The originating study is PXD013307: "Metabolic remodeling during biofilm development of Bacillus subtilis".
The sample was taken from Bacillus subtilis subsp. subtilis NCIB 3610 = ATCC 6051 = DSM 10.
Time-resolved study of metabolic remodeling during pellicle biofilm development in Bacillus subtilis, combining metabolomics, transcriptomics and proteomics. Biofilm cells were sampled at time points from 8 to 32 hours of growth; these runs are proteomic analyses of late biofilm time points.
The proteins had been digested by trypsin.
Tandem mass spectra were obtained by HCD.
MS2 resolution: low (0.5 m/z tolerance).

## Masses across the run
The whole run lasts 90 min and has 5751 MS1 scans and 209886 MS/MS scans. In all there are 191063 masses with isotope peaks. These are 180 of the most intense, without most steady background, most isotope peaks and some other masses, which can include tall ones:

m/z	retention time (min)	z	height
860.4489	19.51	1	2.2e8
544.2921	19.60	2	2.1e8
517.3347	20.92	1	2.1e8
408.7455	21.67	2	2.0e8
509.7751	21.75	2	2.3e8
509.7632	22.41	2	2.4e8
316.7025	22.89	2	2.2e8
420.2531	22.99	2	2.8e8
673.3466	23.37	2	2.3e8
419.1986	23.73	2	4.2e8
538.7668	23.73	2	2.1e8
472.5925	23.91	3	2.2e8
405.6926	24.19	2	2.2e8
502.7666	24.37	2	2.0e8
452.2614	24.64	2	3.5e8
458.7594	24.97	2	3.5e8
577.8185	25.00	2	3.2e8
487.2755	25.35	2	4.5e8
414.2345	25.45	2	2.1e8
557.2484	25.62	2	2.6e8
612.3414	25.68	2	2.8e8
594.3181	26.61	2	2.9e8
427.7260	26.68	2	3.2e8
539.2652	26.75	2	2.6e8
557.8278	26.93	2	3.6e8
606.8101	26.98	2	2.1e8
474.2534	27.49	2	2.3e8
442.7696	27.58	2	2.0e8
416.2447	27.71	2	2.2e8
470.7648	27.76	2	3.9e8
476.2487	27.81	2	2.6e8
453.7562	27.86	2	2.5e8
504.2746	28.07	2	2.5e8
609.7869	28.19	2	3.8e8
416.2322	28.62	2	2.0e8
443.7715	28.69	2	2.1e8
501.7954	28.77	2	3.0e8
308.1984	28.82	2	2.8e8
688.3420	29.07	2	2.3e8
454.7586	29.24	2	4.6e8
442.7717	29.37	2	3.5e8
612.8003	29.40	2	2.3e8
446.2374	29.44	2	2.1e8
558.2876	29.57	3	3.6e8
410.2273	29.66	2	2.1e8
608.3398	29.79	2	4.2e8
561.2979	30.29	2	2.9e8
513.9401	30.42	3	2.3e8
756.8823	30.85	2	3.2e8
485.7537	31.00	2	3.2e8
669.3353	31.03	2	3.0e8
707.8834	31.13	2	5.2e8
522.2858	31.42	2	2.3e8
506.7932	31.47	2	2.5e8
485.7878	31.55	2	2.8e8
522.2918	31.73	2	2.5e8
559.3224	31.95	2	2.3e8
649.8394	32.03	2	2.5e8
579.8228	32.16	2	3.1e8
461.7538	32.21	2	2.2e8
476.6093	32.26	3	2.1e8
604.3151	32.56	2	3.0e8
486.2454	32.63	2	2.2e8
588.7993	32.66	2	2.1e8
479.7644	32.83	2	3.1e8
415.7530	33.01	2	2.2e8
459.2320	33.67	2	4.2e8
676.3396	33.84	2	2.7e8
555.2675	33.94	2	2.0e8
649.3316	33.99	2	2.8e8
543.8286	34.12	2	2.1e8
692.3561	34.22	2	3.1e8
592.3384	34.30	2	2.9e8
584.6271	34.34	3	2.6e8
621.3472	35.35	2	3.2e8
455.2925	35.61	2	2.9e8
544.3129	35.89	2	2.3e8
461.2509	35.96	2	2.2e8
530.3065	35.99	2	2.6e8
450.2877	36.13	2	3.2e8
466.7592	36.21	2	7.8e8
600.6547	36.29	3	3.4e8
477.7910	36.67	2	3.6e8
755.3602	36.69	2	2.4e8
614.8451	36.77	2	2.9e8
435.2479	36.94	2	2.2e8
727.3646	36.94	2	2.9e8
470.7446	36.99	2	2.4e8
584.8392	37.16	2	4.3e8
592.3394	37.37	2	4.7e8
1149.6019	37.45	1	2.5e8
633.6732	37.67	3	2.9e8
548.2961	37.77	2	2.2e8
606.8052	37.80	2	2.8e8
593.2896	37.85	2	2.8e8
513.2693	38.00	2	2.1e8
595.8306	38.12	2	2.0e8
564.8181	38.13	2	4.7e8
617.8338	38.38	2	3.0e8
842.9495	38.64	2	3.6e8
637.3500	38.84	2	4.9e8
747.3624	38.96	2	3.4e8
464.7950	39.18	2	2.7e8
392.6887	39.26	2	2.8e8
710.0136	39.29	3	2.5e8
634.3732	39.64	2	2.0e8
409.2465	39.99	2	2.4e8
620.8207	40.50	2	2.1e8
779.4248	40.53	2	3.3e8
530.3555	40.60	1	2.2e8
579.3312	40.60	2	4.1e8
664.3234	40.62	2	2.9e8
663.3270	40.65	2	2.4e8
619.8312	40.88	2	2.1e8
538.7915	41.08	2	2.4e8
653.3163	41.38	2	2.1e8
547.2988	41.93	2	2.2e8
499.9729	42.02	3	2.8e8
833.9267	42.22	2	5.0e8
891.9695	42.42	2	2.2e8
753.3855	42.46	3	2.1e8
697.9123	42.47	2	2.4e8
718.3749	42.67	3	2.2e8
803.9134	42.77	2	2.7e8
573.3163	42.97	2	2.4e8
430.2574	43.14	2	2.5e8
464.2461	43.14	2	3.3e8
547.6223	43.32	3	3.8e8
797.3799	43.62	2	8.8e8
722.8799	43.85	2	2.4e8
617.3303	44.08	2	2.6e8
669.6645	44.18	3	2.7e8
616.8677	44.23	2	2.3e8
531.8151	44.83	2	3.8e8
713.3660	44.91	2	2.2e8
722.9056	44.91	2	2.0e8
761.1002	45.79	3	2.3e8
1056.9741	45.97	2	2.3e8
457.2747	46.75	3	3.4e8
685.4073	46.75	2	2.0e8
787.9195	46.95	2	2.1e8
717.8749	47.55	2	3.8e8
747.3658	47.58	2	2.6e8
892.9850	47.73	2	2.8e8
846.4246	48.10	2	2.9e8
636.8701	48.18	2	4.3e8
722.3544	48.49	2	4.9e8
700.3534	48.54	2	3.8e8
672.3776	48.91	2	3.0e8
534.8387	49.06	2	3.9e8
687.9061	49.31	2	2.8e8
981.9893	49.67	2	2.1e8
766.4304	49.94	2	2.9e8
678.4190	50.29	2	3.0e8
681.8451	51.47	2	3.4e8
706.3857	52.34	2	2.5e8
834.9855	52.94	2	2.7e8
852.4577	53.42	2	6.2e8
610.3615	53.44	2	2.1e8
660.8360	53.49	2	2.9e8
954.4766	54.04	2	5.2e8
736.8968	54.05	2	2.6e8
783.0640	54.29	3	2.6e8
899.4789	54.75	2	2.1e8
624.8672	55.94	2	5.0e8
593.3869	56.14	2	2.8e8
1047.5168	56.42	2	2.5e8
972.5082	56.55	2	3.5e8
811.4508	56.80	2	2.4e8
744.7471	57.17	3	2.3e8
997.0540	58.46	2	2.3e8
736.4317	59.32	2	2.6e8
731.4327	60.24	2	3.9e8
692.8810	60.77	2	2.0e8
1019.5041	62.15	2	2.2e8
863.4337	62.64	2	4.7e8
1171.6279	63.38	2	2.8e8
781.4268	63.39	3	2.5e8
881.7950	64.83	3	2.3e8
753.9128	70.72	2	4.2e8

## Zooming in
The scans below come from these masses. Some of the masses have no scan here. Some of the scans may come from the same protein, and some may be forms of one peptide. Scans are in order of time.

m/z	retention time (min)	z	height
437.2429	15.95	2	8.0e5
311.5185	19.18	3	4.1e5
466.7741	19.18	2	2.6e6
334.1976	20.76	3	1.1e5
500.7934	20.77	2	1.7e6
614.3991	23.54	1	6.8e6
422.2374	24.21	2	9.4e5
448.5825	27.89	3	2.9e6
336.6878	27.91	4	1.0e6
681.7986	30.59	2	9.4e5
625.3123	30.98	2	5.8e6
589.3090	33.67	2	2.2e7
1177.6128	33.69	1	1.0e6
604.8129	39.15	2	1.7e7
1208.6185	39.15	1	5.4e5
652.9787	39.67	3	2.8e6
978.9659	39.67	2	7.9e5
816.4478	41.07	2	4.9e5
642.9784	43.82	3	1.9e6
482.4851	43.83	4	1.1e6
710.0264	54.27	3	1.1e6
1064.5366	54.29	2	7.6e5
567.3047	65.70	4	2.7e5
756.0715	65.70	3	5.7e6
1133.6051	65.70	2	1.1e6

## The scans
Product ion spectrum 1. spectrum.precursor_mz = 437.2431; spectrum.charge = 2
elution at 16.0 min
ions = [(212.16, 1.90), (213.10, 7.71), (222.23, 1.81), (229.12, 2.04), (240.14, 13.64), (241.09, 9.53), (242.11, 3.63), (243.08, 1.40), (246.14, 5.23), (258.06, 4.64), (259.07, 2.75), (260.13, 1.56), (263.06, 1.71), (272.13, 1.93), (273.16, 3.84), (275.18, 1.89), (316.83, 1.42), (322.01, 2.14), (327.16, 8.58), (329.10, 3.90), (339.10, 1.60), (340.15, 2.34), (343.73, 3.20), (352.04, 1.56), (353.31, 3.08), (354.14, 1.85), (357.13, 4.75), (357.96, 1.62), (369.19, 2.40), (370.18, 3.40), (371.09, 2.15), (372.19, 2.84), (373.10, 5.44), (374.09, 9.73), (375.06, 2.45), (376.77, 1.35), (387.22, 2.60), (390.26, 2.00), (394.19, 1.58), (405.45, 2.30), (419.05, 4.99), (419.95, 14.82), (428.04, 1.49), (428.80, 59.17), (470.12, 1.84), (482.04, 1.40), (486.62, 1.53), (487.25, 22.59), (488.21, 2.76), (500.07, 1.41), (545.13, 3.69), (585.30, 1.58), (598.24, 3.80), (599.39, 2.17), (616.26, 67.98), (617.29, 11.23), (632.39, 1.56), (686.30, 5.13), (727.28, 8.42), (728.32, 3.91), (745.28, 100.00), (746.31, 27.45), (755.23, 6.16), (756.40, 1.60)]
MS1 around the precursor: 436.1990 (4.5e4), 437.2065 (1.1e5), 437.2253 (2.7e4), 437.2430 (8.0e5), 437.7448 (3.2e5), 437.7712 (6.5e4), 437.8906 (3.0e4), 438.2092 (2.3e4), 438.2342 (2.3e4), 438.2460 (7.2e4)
Likeliest peptide: KEELQAR
Assignment confidence: firm, 98%
Alternatives: none
Source protein: Septation ring formation regulator EzrA (ezrA, O34894)
Labelled peaks:
- y2-NH3, 229.12
- b2-H2O, 240.14
- y2, 246.14
- b2, 258.06
- y3-NH3, 357.13
- y3-NH3 isotope, 357.96
- b3-H2O, 369.19
- b3-NH3, 370.18
- y6++, 373.10
- y3, 374.09
- y3 isotope, 375.06
- b3, 387.22
- y4, 487.25
- y4 isotope, 488.21
- y5-H2O, 598.24
- y5, 616.26
- y5 isotope, 617.29
- y6-H2O, 727.28
- y6, 745.28
- y6 isotope, 746.31

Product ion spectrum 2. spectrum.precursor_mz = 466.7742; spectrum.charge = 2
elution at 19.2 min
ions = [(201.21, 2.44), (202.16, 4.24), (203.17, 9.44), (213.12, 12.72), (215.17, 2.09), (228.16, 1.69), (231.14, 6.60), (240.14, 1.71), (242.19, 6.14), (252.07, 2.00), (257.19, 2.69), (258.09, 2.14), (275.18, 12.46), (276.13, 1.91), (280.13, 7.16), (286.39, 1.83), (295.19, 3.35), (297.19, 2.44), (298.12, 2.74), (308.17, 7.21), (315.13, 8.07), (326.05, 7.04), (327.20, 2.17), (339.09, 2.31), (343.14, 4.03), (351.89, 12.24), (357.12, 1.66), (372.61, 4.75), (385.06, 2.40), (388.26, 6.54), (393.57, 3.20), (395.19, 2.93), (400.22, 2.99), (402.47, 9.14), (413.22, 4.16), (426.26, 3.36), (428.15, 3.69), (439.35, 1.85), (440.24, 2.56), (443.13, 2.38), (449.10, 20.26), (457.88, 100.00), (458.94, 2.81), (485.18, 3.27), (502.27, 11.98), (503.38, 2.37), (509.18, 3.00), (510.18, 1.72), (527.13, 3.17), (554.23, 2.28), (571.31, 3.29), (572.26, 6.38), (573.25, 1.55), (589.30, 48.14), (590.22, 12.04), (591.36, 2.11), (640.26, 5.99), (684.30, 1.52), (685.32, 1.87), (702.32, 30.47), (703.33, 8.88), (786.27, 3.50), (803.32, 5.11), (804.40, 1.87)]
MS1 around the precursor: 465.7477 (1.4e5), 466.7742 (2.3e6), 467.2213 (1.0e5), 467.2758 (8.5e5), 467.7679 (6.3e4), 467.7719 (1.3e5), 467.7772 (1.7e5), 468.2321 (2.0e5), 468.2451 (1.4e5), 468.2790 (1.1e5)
Likeliest peptide: ETLSNLKK
Assignment confidence: firm, 99%
Alternatives: none
Source protein: Septation ring formation regulator EzrA (ezrA, O34894)
Labelled peaks:
- a2, 203.17
- b2-H2O, 213.12
- b2, 231.14
- y2-H2O, 257.19
- y2, 275.18
- b3-H2O, 326.05
- y6++, 351.89
- y3, 388.26
- y7++, 402.47
- b4-H2O, 413.22
- precursor-H2O++, 457.88
- y4, 502.27
- y4 isotope, 503.38
- b5-H2O, 527.13
- y5-H2O, 571.31
- y5-NH3, 572.26
- y5-NH3 isotope, 573.25
- y5, 589.30
- y5 isotope, 590.22
- b6-H2O, 640.26
- y6, 702.32
- y6 isotope, 703.33

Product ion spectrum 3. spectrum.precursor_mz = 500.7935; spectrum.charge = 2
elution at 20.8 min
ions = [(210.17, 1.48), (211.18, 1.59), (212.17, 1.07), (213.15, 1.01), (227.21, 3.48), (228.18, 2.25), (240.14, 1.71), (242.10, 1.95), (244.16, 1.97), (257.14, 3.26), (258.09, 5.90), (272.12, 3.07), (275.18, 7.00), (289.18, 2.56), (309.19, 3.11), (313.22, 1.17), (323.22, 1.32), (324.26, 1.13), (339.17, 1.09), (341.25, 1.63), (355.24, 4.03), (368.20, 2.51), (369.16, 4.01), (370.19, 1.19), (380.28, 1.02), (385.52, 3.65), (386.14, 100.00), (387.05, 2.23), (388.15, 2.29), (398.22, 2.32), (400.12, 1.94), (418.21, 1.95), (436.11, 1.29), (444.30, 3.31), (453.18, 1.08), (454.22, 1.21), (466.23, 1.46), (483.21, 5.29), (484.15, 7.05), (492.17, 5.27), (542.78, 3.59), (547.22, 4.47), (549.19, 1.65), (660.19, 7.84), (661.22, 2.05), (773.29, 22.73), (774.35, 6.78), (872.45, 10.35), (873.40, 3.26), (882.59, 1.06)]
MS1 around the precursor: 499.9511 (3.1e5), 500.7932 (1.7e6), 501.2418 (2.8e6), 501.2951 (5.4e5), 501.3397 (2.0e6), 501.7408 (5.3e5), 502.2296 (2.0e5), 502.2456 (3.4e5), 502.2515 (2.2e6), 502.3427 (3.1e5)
Likeliest peptide: KVLLEQDR
Assignment confidence: firm, 99%
Alternatives: none
Source protein: Septation ring formation regulator EzrA (ezrA, O34894)
Labelled peaks:
- y2-H2O, 272.12
- y4, 547.22
- y5, 660.19
- y5 isotope, 661.22
- y6, 773.29
- y6 isotope, 774.35
- y7, 872.45
- y7 isotope, 873.40

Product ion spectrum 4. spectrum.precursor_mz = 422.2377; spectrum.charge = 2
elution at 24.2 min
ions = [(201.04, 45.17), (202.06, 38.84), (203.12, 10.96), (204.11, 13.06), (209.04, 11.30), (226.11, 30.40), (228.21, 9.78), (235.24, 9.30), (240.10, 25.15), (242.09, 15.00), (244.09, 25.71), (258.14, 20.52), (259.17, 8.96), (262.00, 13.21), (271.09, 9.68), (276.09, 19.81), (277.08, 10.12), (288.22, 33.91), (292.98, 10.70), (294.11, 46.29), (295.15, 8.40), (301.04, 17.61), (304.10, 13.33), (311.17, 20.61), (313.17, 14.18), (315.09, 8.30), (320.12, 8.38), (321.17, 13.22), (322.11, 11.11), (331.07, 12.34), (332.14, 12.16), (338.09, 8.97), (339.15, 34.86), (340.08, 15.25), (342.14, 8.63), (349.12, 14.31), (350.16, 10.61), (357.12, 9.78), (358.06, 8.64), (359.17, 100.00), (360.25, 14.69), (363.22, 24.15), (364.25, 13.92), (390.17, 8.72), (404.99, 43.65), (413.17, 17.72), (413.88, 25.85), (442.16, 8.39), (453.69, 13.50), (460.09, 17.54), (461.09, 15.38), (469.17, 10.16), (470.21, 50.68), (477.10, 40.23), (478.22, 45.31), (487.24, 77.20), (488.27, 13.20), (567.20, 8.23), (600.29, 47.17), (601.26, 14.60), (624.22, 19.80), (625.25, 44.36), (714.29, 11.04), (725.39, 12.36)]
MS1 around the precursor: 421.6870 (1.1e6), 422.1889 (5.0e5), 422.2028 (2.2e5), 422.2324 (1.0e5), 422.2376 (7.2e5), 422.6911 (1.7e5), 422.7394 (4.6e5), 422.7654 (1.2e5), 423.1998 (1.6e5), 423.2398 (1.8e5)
Likeliest peptide: ENLQALR
Assignment confidence: good, 85%
Alternatives: something unlisted, speculative, 15%
Source protein: Septation ring formation regulator EzrA (ezrA, O34894)
Labelled peaks:
- b2-H2O, 226.11
- b2, 244.09
- y2-NH3, 271.09
- y2, 288.22
- b3-H2O, 339.15
- y3-NH3, 342.14
- b3, 357.12
- y3, 359.17
- y3 isotope, 360.25
- precursor-H2O++, 413.17
- y4, 487.24
- y4 isotope, 488.27
- y5, 600.29
- y5 isotope, 601.26
- y6, 714.29

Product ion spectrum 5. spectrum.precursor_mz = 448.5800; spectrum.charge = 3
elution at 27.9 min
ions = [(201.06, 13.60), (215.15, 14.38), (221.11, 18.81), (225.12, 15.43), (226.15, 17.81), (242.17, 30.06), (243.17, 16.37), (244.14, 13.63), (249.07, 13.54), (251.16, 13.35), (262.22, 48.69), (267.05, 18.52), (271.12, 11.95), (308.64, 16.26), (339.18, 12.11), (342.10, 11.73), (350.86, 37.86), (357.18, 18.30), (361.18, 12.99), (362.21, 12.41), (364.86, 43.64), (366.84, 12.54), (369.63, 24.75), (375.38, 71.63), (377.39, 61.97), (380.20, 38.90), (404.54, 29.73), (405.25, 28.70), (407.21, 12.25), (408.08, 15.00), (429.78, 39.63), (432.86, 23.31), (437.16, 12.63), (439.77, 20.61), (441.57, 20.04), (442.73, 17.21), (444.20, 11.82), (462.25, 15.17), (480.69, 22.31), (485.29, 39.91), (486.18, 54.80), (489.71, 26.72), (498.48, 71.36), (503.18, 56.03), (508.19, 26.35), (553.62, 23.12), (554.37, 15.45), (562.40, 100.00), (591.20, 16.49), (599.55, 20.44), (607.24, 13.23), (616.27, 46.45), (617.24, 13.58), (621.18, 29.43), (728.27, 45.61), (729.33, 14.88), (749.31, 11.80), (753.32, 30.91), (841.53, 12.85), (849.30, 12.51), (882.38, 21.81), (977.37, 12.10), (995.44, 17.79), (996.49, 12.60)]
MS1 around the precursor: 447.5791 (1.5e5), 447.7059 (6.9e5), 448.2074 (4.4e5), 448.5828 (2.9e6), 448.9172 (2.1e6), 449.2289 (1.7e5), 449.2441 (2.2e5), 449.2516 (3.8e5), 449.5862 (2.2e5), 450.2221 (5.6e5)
Likeliest peptide: GYKLEHIQLDK
Assignment confidence: good, 90%
Alternatives: none
Source protein: Septation ring formation regulator EzrA (ezrA, O34894)
Labelled peaks:
- b2, 221.11
- y2, 262.22
- y5++, 308.64
- y3-H2O, 357.18
- b6++, 364.86
- y6++, 377.39
- y10+++, 429.78
- y7++, 441.57
- b4-H2O, 444.20
- b4, 462.25
- b8++, 485.29
- y4-NH3, 486.18
- y8++, 498.48
- y4, 503.18
- y9++, 562.40
- b5, 591.20
- b10++, 599.55
- y5, 616.27
- y5 isotope, 617.24
- b6, 728.27
- b6 isotope, 729.33
- y6, 753.32
- y7, 882.38
- y8, 995.44
- y8 isotope, 996.49

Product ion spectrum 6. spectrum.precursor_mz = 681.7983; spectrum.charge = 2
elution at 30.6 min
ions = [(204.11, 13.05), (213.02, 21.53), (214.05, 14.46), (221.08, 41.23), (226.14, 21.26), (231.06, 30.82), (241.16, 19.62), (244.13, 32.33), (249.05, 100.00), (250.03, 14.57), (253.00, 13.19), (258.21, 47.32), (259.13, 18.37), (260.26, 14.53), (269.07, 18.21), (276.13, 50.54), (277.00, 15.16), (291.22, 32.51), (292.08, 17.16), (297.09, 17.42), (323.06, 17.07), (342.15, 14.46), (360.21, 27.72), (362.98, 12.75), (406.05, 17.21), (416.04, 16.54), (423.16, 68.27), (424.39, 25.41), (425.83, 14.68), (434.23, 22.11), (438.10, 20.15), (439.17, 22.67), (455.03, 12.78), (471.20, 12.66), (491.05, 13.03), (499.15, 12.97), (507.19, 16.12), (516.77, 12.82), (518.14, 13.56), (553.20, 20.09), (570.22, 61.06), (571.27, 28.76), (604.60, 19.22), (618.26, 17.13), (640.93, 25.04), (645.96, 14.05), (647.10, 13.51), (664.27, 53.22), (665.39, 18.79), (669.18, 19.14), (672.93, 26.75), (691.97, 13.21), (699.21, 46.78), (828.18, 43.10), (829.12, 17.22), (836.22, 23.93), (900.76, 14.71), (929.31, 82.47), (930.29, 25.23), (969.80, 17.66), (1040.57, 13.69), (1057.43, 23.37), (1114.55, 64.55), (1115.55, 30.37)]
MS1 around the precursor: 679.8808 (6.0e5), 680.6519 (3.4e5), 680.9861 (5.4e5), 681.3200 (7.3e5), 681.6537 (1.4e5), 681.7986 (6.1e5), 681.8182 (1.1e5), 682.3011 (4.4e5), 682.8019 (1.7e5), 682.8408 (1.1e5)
Likeliest peptide: M[+15.9949]TGQTEEFFEK
Assignment confidence: firm, 99%
Alternatives: none
Source protein: Septation ring formation regulator EzrA (ezrA, O34894)
Labelled peaks:
- a2, 221.08
- b2-H2O, 231.06
- b2, 249.05
- y2, 276.13
- b4-H2O, 416.04
- y3, 423.16
- b4, 434.23
- b5-NH3, 518.14
- y4-NH3, 553.20
- y4, 570.22
- y4 isotope, 571.27
- b6, 664.27
- b6 isotope, 665.39
- precursor-H2O++, 672.93
- y5, 699.21
- y6, 828.18
- y6 isotope, 829.12
- y7, 929.31
- y7 isotope, 930.29
- y8, 1057.43
- y9, 1114.55
- y9 isotope, 1115.55

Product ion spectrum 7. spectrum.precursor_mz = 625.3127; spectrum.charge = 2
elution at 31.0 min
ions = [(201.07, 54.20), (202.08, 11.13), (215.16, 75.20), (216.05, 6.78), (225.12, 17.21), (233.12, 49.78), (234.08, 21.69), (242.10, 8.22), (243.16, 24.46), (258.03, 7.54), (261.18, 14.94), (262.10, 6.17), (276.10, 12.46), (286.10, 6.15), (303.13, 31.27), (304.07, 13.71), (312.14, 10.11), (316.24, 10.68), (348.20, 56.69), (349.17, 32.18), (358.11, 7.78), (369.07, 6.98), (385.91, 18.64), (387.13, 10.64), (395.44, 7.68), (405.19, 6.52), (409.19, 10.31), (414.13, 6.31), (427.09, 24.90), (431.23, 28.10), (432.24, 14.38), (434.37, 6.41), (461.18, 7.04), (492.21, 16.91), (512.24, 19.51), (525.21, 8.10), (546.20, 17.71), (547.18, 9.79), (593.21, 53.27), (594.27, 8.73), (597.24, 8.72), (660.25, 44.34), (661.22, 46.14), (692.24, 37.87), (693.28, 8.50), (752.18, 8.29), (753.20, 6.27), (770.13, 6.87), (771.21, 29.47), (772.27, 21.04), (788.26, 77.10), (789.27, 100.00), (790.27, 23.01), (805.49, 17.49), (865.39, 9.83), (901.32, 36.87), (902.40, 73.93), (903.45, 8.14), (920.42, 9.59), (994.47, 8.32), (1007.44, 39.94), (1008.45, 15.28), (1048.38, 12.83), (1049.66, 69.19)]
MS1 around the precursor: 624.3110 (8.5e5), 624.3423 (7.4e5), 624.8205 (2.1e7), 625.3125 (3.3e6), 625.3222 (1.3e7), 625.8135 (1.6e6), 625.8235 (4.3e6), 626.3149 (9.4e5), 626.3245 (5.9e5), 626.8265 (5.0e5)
Likeliest peptide: EISDLVTSEEK
Assignment confidence: firm, 99%
Alternatives: none
Source protein: Septation ring formation regulator EzrA (ezrA, O34894)
Labelled peaks:
- a2, 215.16
- b2-H2O, 225.12
- b2, 243.16
- y2-H2O, 258.03
- y2, 276.10
- b3-H2O, 312.14
- y3, 405.19
- b4-H2O, 427.09
- y4, 492.21
- y5, 593.21
- y5 isotope, 594.27
- y6, 692.24
- y6 isotope, 693.28
- y7, 805.49
- y8, 920.42
- y9, 1007.44
- y9 isotope, 1008.45

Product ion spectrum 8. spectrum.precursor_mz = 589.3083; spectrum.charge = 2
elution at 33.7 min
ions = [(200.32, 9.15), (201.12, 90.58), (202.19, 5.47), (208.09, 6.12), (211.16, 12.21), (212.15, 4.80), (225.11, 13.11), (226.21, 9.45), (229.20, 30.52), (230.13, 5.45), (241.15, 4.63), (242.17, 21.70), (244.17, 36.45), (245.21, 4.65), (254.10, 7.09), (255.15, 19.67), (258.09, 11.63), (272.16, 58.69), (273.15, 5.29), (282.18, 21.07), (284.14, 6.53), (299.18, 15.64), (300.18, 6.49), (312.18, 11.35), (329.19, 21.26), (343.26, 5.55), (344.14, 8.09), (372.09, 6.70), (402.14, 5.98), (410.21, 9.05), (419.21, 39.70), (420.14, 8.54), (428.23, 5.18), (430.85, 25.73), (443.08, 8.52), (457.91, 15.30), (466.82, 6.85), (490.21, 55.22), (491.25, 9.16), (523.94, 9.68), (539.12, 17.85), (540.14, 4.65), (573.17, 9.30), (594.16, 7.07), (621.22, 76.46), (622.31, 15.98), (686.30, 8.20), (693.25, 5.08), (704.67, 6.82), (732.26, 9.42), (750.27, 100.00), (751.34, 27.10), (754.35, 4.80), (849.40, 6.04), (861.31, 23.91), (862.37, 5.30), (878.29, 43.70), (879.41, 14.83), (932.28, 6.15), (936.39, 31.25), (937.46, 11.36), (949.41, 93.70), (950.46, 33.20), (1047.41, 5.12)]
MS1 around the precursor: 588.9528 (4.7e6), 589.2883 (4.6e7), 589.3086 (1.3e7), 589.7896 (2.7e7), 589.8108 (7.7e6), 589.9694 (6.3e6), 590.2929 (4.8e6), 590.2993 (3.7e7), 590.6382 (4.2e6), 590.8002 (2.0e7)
Likeliest peptide: LQSYIDDVPK
Assignment confidence: good, 90%
Alternatives: none
Source protein: Septation ring formation regulator EzrA (ezrA, O34894)
Labelled peaks:
- b2-NH3, 225.11
- b2, 242.17
- y2, 244.17
- b3-NH3, 312.18
- b3, 329.19
- y3, 343.26
- y6++, 344.14
- y9-H2O++, 523.94
- y5, 573.17
- y6, 686.30
- y7, 849.40
- y8, 936.39
- y8 isotope, 937.46
- y9-NH3, 1047.41

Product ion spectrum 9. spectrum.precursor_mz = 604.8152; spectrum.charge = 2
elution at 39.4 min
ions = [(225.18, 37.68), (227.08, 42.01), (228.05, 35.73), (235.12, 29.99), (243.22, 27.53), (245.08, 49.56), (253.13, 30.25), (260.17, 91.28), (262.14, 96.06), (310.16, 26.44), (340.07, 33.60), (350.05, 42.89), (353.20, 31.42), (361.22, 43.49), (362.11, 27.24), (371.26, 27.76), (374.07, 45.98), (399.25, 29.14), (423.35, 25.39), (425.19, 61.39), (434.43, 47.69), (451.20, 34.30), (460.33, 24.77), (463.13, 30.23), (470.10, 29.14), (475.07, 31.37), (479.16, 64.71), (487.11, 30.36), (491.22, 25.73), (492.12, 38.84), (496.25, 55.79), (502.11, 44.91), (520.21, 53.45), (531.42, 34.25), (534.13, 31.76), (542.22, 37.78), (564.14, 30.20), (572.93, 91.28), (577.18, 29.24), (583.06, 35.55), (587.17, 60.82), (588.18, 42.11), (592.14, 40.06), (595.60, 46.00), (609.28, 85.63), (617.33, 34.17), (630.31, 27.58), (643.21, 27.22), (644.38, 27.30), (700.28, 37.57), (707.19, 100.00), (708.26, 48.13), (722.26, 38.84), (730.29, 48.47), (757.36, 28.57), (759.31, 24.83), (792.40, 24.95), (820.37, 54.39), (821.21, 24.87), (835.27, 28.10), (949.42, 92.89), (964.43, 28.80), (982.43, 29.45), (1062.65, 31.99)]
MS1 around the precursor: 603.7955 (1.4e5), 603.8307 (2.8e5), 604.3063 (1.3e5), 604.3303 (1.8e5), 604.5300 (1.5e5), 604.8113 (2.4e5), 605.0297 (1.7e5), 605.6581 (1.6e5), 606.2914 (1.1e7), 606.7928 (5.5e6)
Likeliest peptide: M[+15.9949]PELIIAYDK
Assignment confidence: firm, 99%
Alternatives: none
Source protein: Septation ring formation regulator EzrA (ezrA, O34894)
Labelled peaks:
- b2-H2O, 227.08
- b2, 245.08
- y2, 262.14
- b3, 374.07
- y3, 425.19
- b4, 487.11
- y4, 496.25
- y9++, 531.42
- precursor-H2O++, 595.60
- y5, 609.28
- y6, 722.26
- y8, 964.43

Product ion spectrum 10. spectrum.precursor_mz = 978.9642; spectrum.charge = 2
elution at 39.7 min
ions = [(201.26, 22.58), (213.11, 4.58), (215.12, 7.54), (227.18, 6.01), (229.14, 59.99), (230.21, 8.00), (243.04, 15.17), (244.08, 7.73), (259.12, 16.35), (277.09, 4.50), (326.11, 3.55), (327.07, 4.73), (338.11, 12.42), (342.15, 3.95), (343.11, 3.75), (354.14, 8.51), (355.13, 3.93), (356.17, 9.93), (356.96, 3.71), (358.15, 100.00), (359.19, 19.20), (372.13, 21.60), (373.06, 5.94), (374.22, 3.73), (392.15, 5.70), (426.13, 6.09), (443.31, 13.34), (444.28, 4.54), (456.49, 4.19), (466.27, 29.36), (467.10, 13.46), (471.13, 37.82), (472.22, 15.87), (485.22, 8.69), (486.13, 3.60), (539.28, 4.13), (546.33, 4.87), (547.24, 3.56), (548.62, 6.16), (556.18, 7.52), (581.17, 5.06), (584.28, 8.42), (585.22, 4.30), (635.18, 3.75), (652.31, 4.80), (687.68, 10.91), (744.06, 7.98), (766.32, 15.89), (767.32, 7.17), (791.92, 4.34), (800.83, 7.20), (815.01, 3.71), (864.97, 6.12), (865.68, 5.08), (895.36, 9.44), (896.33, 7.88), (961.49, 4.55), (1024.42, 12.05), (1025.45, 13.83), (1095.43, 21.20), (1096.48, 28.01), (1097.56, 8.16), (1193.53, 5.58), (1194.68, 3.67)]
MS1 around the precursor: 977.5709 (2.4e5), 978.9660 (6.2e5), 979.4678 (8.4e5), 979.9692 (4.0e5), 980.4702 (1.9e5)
Likeliest peptide: VEELLYDAEENADKYR
Assignment confidence: firm, 99%
Alternatives: none
Source protein: Septation ring formation regulator EzrA (ezrA, O34894)
Labelled peaks:
- b2, 229.14
- y2, 338.11
- b3, 358.15
- b3 isotope, 359.19
- a4, 443.31
- y3, 466.27
- b4, 471.13
- b4 isotope, 472.22
- a5, 556.18
- y4, 581.17
- b5, 584.28
- b5 isotope, 585.22
- y5-NH3, 635.18
- y5, 652.31
- y6, 766.32
- y6 isotope, 767.32
- y14++, 864.97
- y7, 895.36
- y8, 1024.42
- y9, 1095.43
- y10-NH3, 1193.53
- y10-NH3 isotope, 1194.68

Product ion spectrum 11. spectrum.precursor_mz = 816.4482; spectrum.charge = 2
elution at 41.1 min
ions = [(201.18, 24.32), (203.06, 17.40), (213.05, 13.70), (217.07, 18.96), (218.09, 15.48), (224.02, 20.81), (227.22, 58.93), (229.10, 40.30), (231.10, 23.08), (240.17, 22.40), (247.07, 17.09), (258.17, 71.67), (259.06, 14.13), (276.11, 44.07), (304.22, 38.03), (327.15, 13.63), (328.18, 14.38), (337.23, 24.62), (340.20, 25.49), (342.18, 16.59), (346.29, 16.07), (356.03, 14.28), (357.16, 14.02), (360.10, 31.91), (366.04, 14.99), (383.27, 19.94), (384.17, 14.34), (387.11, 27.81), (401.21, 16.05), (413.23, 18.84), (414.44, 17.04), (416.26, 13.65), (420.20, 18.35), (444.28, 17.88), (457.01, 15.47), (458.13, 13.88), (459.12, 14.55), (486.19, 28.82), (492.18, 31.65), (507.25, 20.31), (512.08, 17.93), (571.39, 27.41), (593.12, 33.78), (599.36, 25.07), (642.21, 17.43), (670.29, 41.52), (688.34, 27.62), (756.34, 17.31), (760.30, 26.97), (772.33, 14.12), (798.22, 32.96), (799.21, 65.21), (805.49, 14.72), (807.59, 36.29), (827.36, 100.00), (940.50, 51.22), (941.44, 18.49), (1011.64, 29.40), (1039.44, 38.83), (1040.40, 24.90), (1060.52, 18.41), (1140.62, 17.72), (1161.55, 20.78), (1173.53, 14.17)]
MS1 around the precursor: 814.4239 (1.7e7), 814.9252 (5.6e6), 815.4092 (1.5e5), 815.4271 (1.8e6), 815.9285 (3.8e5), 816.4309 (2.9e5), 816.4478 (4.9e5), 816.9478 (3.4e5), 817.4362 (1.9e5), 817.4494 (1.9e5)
Relative to scan 7, this peptide measures about 382.27 Da heavier. Recurring here: that scan's y2, y4, y5 and y7.
Likeliest peptide: ILREISDLVTSEEK
Assignment confidence: firm, 99%
Alternatives: none
Source protein: Septation ring formation regulator EzrA (ezrA, O34894)
Labelled peaks:
- b2, 227.22
- y2, 276.11
- b3, 383.27
- y3-H2O, 387.11
- y4, 492.18
- b4, 512.08
- y5, 593.12
- y7, 805.49
- precursor-H2O++, 807.59
- b7, 827.36
- b8, 940.50
- b8 isotope, 941.44
- b9, 1039.44
- b9 isotope, 1040.40
- b10, 1140.62

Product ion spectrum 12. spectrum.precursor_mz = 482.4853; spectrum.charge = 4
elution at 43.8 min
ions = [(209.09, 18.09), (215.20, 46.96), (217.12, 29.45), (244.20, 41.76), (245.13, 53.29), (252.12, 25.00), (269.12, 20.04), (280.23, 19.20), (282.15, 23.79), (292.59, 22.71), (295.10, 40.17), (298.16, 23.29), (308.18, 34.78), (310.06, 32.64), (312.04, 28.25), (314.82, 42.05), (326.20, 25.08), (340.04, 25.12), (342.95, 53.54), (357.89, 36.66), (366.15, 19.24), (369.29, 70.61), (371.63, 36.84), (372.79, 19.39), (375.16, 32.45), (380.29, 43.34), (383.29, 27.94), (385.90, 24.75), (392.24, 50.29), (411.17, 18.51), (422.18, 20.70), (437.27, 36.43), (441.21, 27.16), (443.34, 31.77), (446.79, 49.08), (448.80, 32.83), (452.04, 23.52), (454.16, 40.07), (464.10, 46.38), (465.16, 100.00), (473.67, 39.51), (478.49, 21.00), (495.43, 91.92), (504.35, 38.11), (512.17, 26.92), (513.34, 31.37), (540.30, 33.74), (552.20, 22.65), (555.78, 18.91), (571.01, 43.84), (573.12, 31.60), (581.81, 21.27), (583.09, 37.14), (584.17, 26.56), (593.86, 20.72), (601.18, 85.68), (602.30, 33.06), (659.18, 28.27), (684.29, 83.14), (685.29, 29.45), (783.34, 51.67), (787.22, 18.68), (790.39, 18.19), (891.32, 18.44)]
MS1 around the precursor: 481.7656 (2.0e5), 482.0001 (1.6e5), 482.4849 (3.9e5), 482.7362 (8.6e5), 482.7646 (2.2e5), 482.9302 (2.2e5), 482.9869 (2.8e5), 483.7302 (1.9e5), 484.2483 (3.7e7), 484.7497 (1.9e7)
Likeliest peptide: WREEWDEIVTAHMPK
Assignment confidence: firm, 99%
Alternatives: none
Source protein: Septation ring formation regulator EzrA (ezrA, O34894)
Labelled peaks:
- y2, 244.20
- y3, 375.16
- y7-H2O++, 383.29
- y7++, 392.24
- y8++, 448.80
- y4, 512.17
- y9++, 513.34
- y10++, 571.01
- y5, 583.09
- b4, 601.18
- b4 isotope, 602.30
- y6, 684.29
- y6 isotope, 685.29
- y7, 783.34
- b5, 787.22
- b14++, 891.32

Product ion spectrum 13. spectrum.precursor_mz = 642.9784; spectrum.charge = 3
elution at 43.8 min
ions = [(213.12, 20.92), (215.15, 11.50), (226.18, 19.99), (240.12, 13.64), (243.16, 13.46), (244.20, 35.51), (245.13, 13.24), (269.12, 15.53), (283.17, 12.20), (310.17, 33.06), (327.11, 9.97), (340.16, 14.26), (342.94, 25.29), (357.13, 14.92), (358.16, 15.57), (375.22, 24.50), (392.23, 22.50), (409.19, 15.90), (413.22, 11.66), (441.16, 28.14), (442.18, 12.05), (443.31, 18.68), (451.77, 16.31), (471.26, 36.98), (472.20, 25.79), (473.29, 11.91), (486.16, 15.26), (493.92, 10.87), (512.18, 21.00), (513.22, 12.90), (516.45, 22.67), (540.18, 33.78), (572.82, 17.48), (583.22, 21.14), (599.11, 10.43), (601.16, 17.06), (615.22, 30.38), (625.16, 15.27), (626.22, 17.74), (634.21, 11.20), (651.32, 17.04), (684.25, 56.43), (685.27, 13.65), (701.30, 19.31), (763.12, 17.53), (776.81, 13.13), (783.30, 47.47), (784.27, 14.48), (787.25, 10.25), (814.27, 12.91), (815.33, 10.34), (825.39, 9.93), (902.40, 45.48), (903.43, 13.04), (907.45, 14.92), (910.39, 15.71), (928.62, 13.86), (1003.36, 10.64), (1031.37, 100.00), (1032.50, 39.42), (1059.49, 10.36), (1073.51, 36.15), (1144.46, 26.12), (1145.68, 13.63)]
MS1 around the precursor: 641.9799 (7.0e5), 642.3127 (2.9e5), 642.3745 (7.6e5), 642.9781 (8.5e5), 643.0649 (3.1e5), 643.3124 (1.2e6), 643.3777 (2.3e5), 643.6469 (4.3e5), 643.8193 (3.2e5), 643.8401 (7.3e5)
Same neutral mass as scan 12, at another charge and at about the same time. Recurring here: that scan's b5, y2, y3, y4, y5, y6, y7 and y7++.
Likeliest peptide: WREEWDEIVTAHMPK
Assignment confidence: firm, 99%
Alternatives: none
Source protein: Septation ring formation regulator EzrA (ezrA, O34894)
Labelled peaks:
- y2-H2O, 226.18
- y2, 244.20
- y3-H2O, 357.13
- y3-NH3, 358.16
- y3, 375.22
- y7++, 392.23
- b6++, 451.77
- y12+++, 486.16
- y4, 512.18
- b7++, 516.45
- b8++, 572.82
- y5, 583.22
- b4, 601.16
- y6, 684.25
- y6 isotope, 685.27
- b12++, 776.81
- y7, 783.30
- y7 isotope, 784.27
- b5, 787.25
- b6, 902.40
- b6 isotope, 903.43
- b7, 1031.37
- b7 isotope, 1032.50
- b8, 1144.46

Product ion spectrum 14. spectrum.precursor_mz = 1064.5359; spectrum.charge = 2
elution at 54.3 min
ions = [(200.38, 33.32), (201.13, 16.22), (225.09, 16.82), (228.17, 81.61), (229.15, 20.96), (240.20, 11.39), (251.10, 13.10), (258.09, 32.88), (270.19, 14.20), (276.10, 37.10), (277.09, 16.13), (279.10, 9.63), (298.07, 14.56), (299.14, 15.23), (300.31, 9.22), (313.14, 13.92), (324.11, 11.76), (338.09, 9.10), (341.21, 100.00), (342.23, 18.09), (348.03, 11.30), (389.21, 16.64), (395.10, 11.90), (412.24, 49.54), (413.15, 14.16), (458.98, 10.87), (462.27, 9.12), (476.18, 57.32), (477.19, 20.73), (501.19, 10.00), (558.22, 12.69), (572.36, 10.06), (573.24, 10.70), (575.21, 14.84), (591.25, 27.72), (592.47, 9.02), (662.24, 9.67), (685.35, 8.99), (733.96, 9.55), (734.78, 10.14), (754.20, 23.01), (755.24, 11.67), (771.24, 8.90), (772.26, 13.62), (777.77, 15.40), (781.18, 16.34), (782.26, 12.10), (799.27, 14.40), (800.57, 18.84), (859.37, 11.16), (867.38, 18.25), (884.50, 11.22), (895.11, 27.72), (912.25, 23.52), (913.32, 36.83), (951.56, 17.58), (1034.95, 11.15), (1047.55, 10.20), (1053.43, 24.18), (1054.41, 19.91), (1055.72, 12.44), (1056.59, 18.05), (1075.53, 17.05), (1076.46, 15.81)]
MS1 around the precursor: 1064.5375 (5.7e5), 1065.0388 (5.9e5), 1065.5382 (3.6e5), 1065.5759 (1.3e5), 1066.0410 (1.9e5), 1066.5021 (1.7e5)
Likeliest peptide: NLLAYSHLYGELYDSLEK
Assignment confidence: firm, 99%
Alternatives: none
Source protein: Septation ring formation regulator EzrA (ezrA, O34894)
Labelled peaks:
- b2, 228.17
- y2-H2O, 258.09
- y2, 276.10
- a3, 313.14
- b3-NH3, 324.11
- b3, 341.21
- y3, 389.21
- b4-NH3, 395.10
- b4, 412.24
- b4 isotope, 413.15
- y4, 476.18
- y4 isotope, 477.19
- b5-NH3, 558.22
- y5-H2O, 573.24
- b5, 575.21
- y5, 591.25
- b6, 662.24
- y12++, 733.96
- y6, 754.20
- y6 isotope, 755.24
- b7, 799.27
- y7, 867.38
- a8, 884.50
- a9, 1047.55
- y9, 1053.43
- y9 isotope, 1054.41
- precursor-H2O++, 1055.72
- b9, 1075.53

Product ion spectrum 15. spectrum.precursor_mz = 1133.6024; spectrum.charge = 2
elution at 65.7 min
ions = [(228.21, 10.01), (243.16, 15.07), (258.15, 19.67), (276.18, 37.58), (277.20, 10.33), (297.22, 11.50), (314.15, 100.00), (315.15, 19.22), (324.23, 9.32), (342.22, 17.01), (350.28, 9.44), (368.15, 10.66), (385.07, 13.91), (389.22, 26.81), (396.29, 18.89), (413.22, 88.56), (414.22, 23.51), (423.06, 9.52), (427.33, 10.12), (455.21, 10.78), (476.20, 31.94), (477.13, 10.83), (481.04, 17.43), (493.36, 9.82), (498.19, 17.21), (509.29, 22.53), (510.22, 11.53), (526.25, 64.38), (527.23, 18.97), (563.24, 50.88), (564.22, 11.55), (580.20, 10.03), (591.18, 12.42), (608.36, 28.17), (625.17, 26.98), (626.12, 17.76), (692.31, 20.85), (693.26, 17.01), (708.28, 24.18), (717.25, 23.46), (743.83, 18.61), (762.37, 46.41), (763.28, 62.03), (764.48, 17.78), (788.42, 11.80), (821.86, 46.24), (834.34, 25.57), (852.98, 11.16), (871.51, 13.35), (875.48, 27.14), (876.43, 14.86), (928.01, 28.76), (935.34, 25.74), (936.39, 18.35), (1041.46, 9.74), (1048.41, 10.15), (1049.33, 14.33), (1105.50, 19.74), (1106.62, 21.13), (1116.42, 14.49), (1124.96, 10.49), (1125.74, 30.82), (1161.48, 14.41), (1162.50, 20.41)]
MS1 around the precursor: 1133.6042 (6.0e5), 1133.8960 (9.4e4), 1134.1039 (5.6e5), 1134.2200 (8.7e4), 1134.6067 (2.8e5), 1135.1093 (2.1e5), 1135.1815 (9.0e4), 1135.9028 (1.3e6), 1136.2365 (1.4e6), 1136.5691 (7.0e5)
Likeliest peptide: ANQVLVHIDDLLTAAESSIEK
Assignment confidence: firm, 99%
Alternatives: none
Source protein: Septation ring formation regulator EzrA (ezrA, O34894)
Labelled peaks:
- y2, 276.18
- b3, 314.15
- a4, 385.07
- y3, 389.22
- b4, 413.22
- b4 isotope, 414.22
- y4, 476.20
- y4 isotope, 477.13
- a5, 498.19
- b5-NH3, 509.29
- b5, 526.25
- b5 isotope, 527.23
- y5, 563.24
- y5 isotope, 564.22
- b6-NH3, 608.36
- b6, 625.17
- y6, 692.31
- b7, 762.37
- y7, 763.28
- y7 isotope, 764.48
- y15++, 821.86
- y8, 834.34
- b8, 875.48
- b8 isotope, 876.43
- y9, 935.34
- y9 isotope, 936.39
- y10, 1048.41
- b10, 1105.50
- y11, 1161.48

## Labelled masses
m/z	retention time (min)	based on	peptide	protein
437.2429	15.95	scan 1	KEELQAR	ezrA
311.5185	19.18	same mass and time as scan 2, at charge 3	ETLSNLKK	ezrA
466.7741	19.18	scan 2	ETLSNLKK	ezrA
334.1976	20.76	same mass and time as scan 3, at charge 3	KVLLEQDR	ezrA
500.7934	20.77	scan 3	KVLLEQDR	ezrA
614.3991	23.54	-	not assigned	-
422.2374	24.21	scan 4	ENLQALR	ezrA
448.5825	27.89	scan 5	GYKLEHIQLDK	ezrA
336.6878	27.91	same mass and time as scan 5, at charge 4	GYKLEHIQLDK	ezrA
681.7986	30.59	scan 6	M[+15.9949]TGQTEEFFEK	ezrA
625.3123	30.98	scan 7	EISDLVTSEEK	ezrA
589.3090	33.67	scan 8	LQSYIDDVPK	ezrA
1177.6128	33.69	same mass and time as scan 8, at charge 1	LQSYIDDVPK	ezrA
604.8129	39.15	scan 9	M[+15.9949]PELIIAYDK	ezrA
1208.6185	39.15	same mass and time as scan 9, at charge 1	M[+15.9949]PELIIAYDK	ezrA
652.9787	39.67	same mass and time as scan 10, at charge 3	VEELLYDAEENADKYR	ezrA
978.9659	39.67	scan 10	VEELLYDAEENADKYR	ezrA
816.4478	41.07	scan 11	ILREISDLVTSEEK	ezrA
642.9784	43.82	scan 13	WREEWDEIVTAHMPK	ezrA
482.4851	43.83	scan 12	WREEWDEIVTAHMPK	ezrA
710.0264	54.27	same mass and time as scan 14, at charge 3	NLLAYSHLYGELYDSLEK	ezrA
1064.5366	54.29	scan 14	NLLAYSHLYGELYDSLEK	ezrA
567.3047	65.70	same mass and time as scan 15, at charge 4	ANQVLVHIDDLLTAAESSIEK	ezrA
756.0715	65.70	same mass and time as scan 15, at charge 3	ANQVLVHIDDLLTAAESSIEK	ezrA
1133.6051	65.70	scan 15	ANQVLVHIDDLLTAAESSIEK	ezrA

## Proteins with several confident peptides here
- Scans 1, 2, 3, 4, 5, 6, 7, 8, 9, 10, 11, 12, 13, 14 and 15: 14 peptides of Septation ring formation regulator EzrA (ezrA, O34894). These scans cover residues 56-97, 101-135, 153-170, 196-203, 208-217, 244-254, 311-320 and 403-424 of its 562 residues.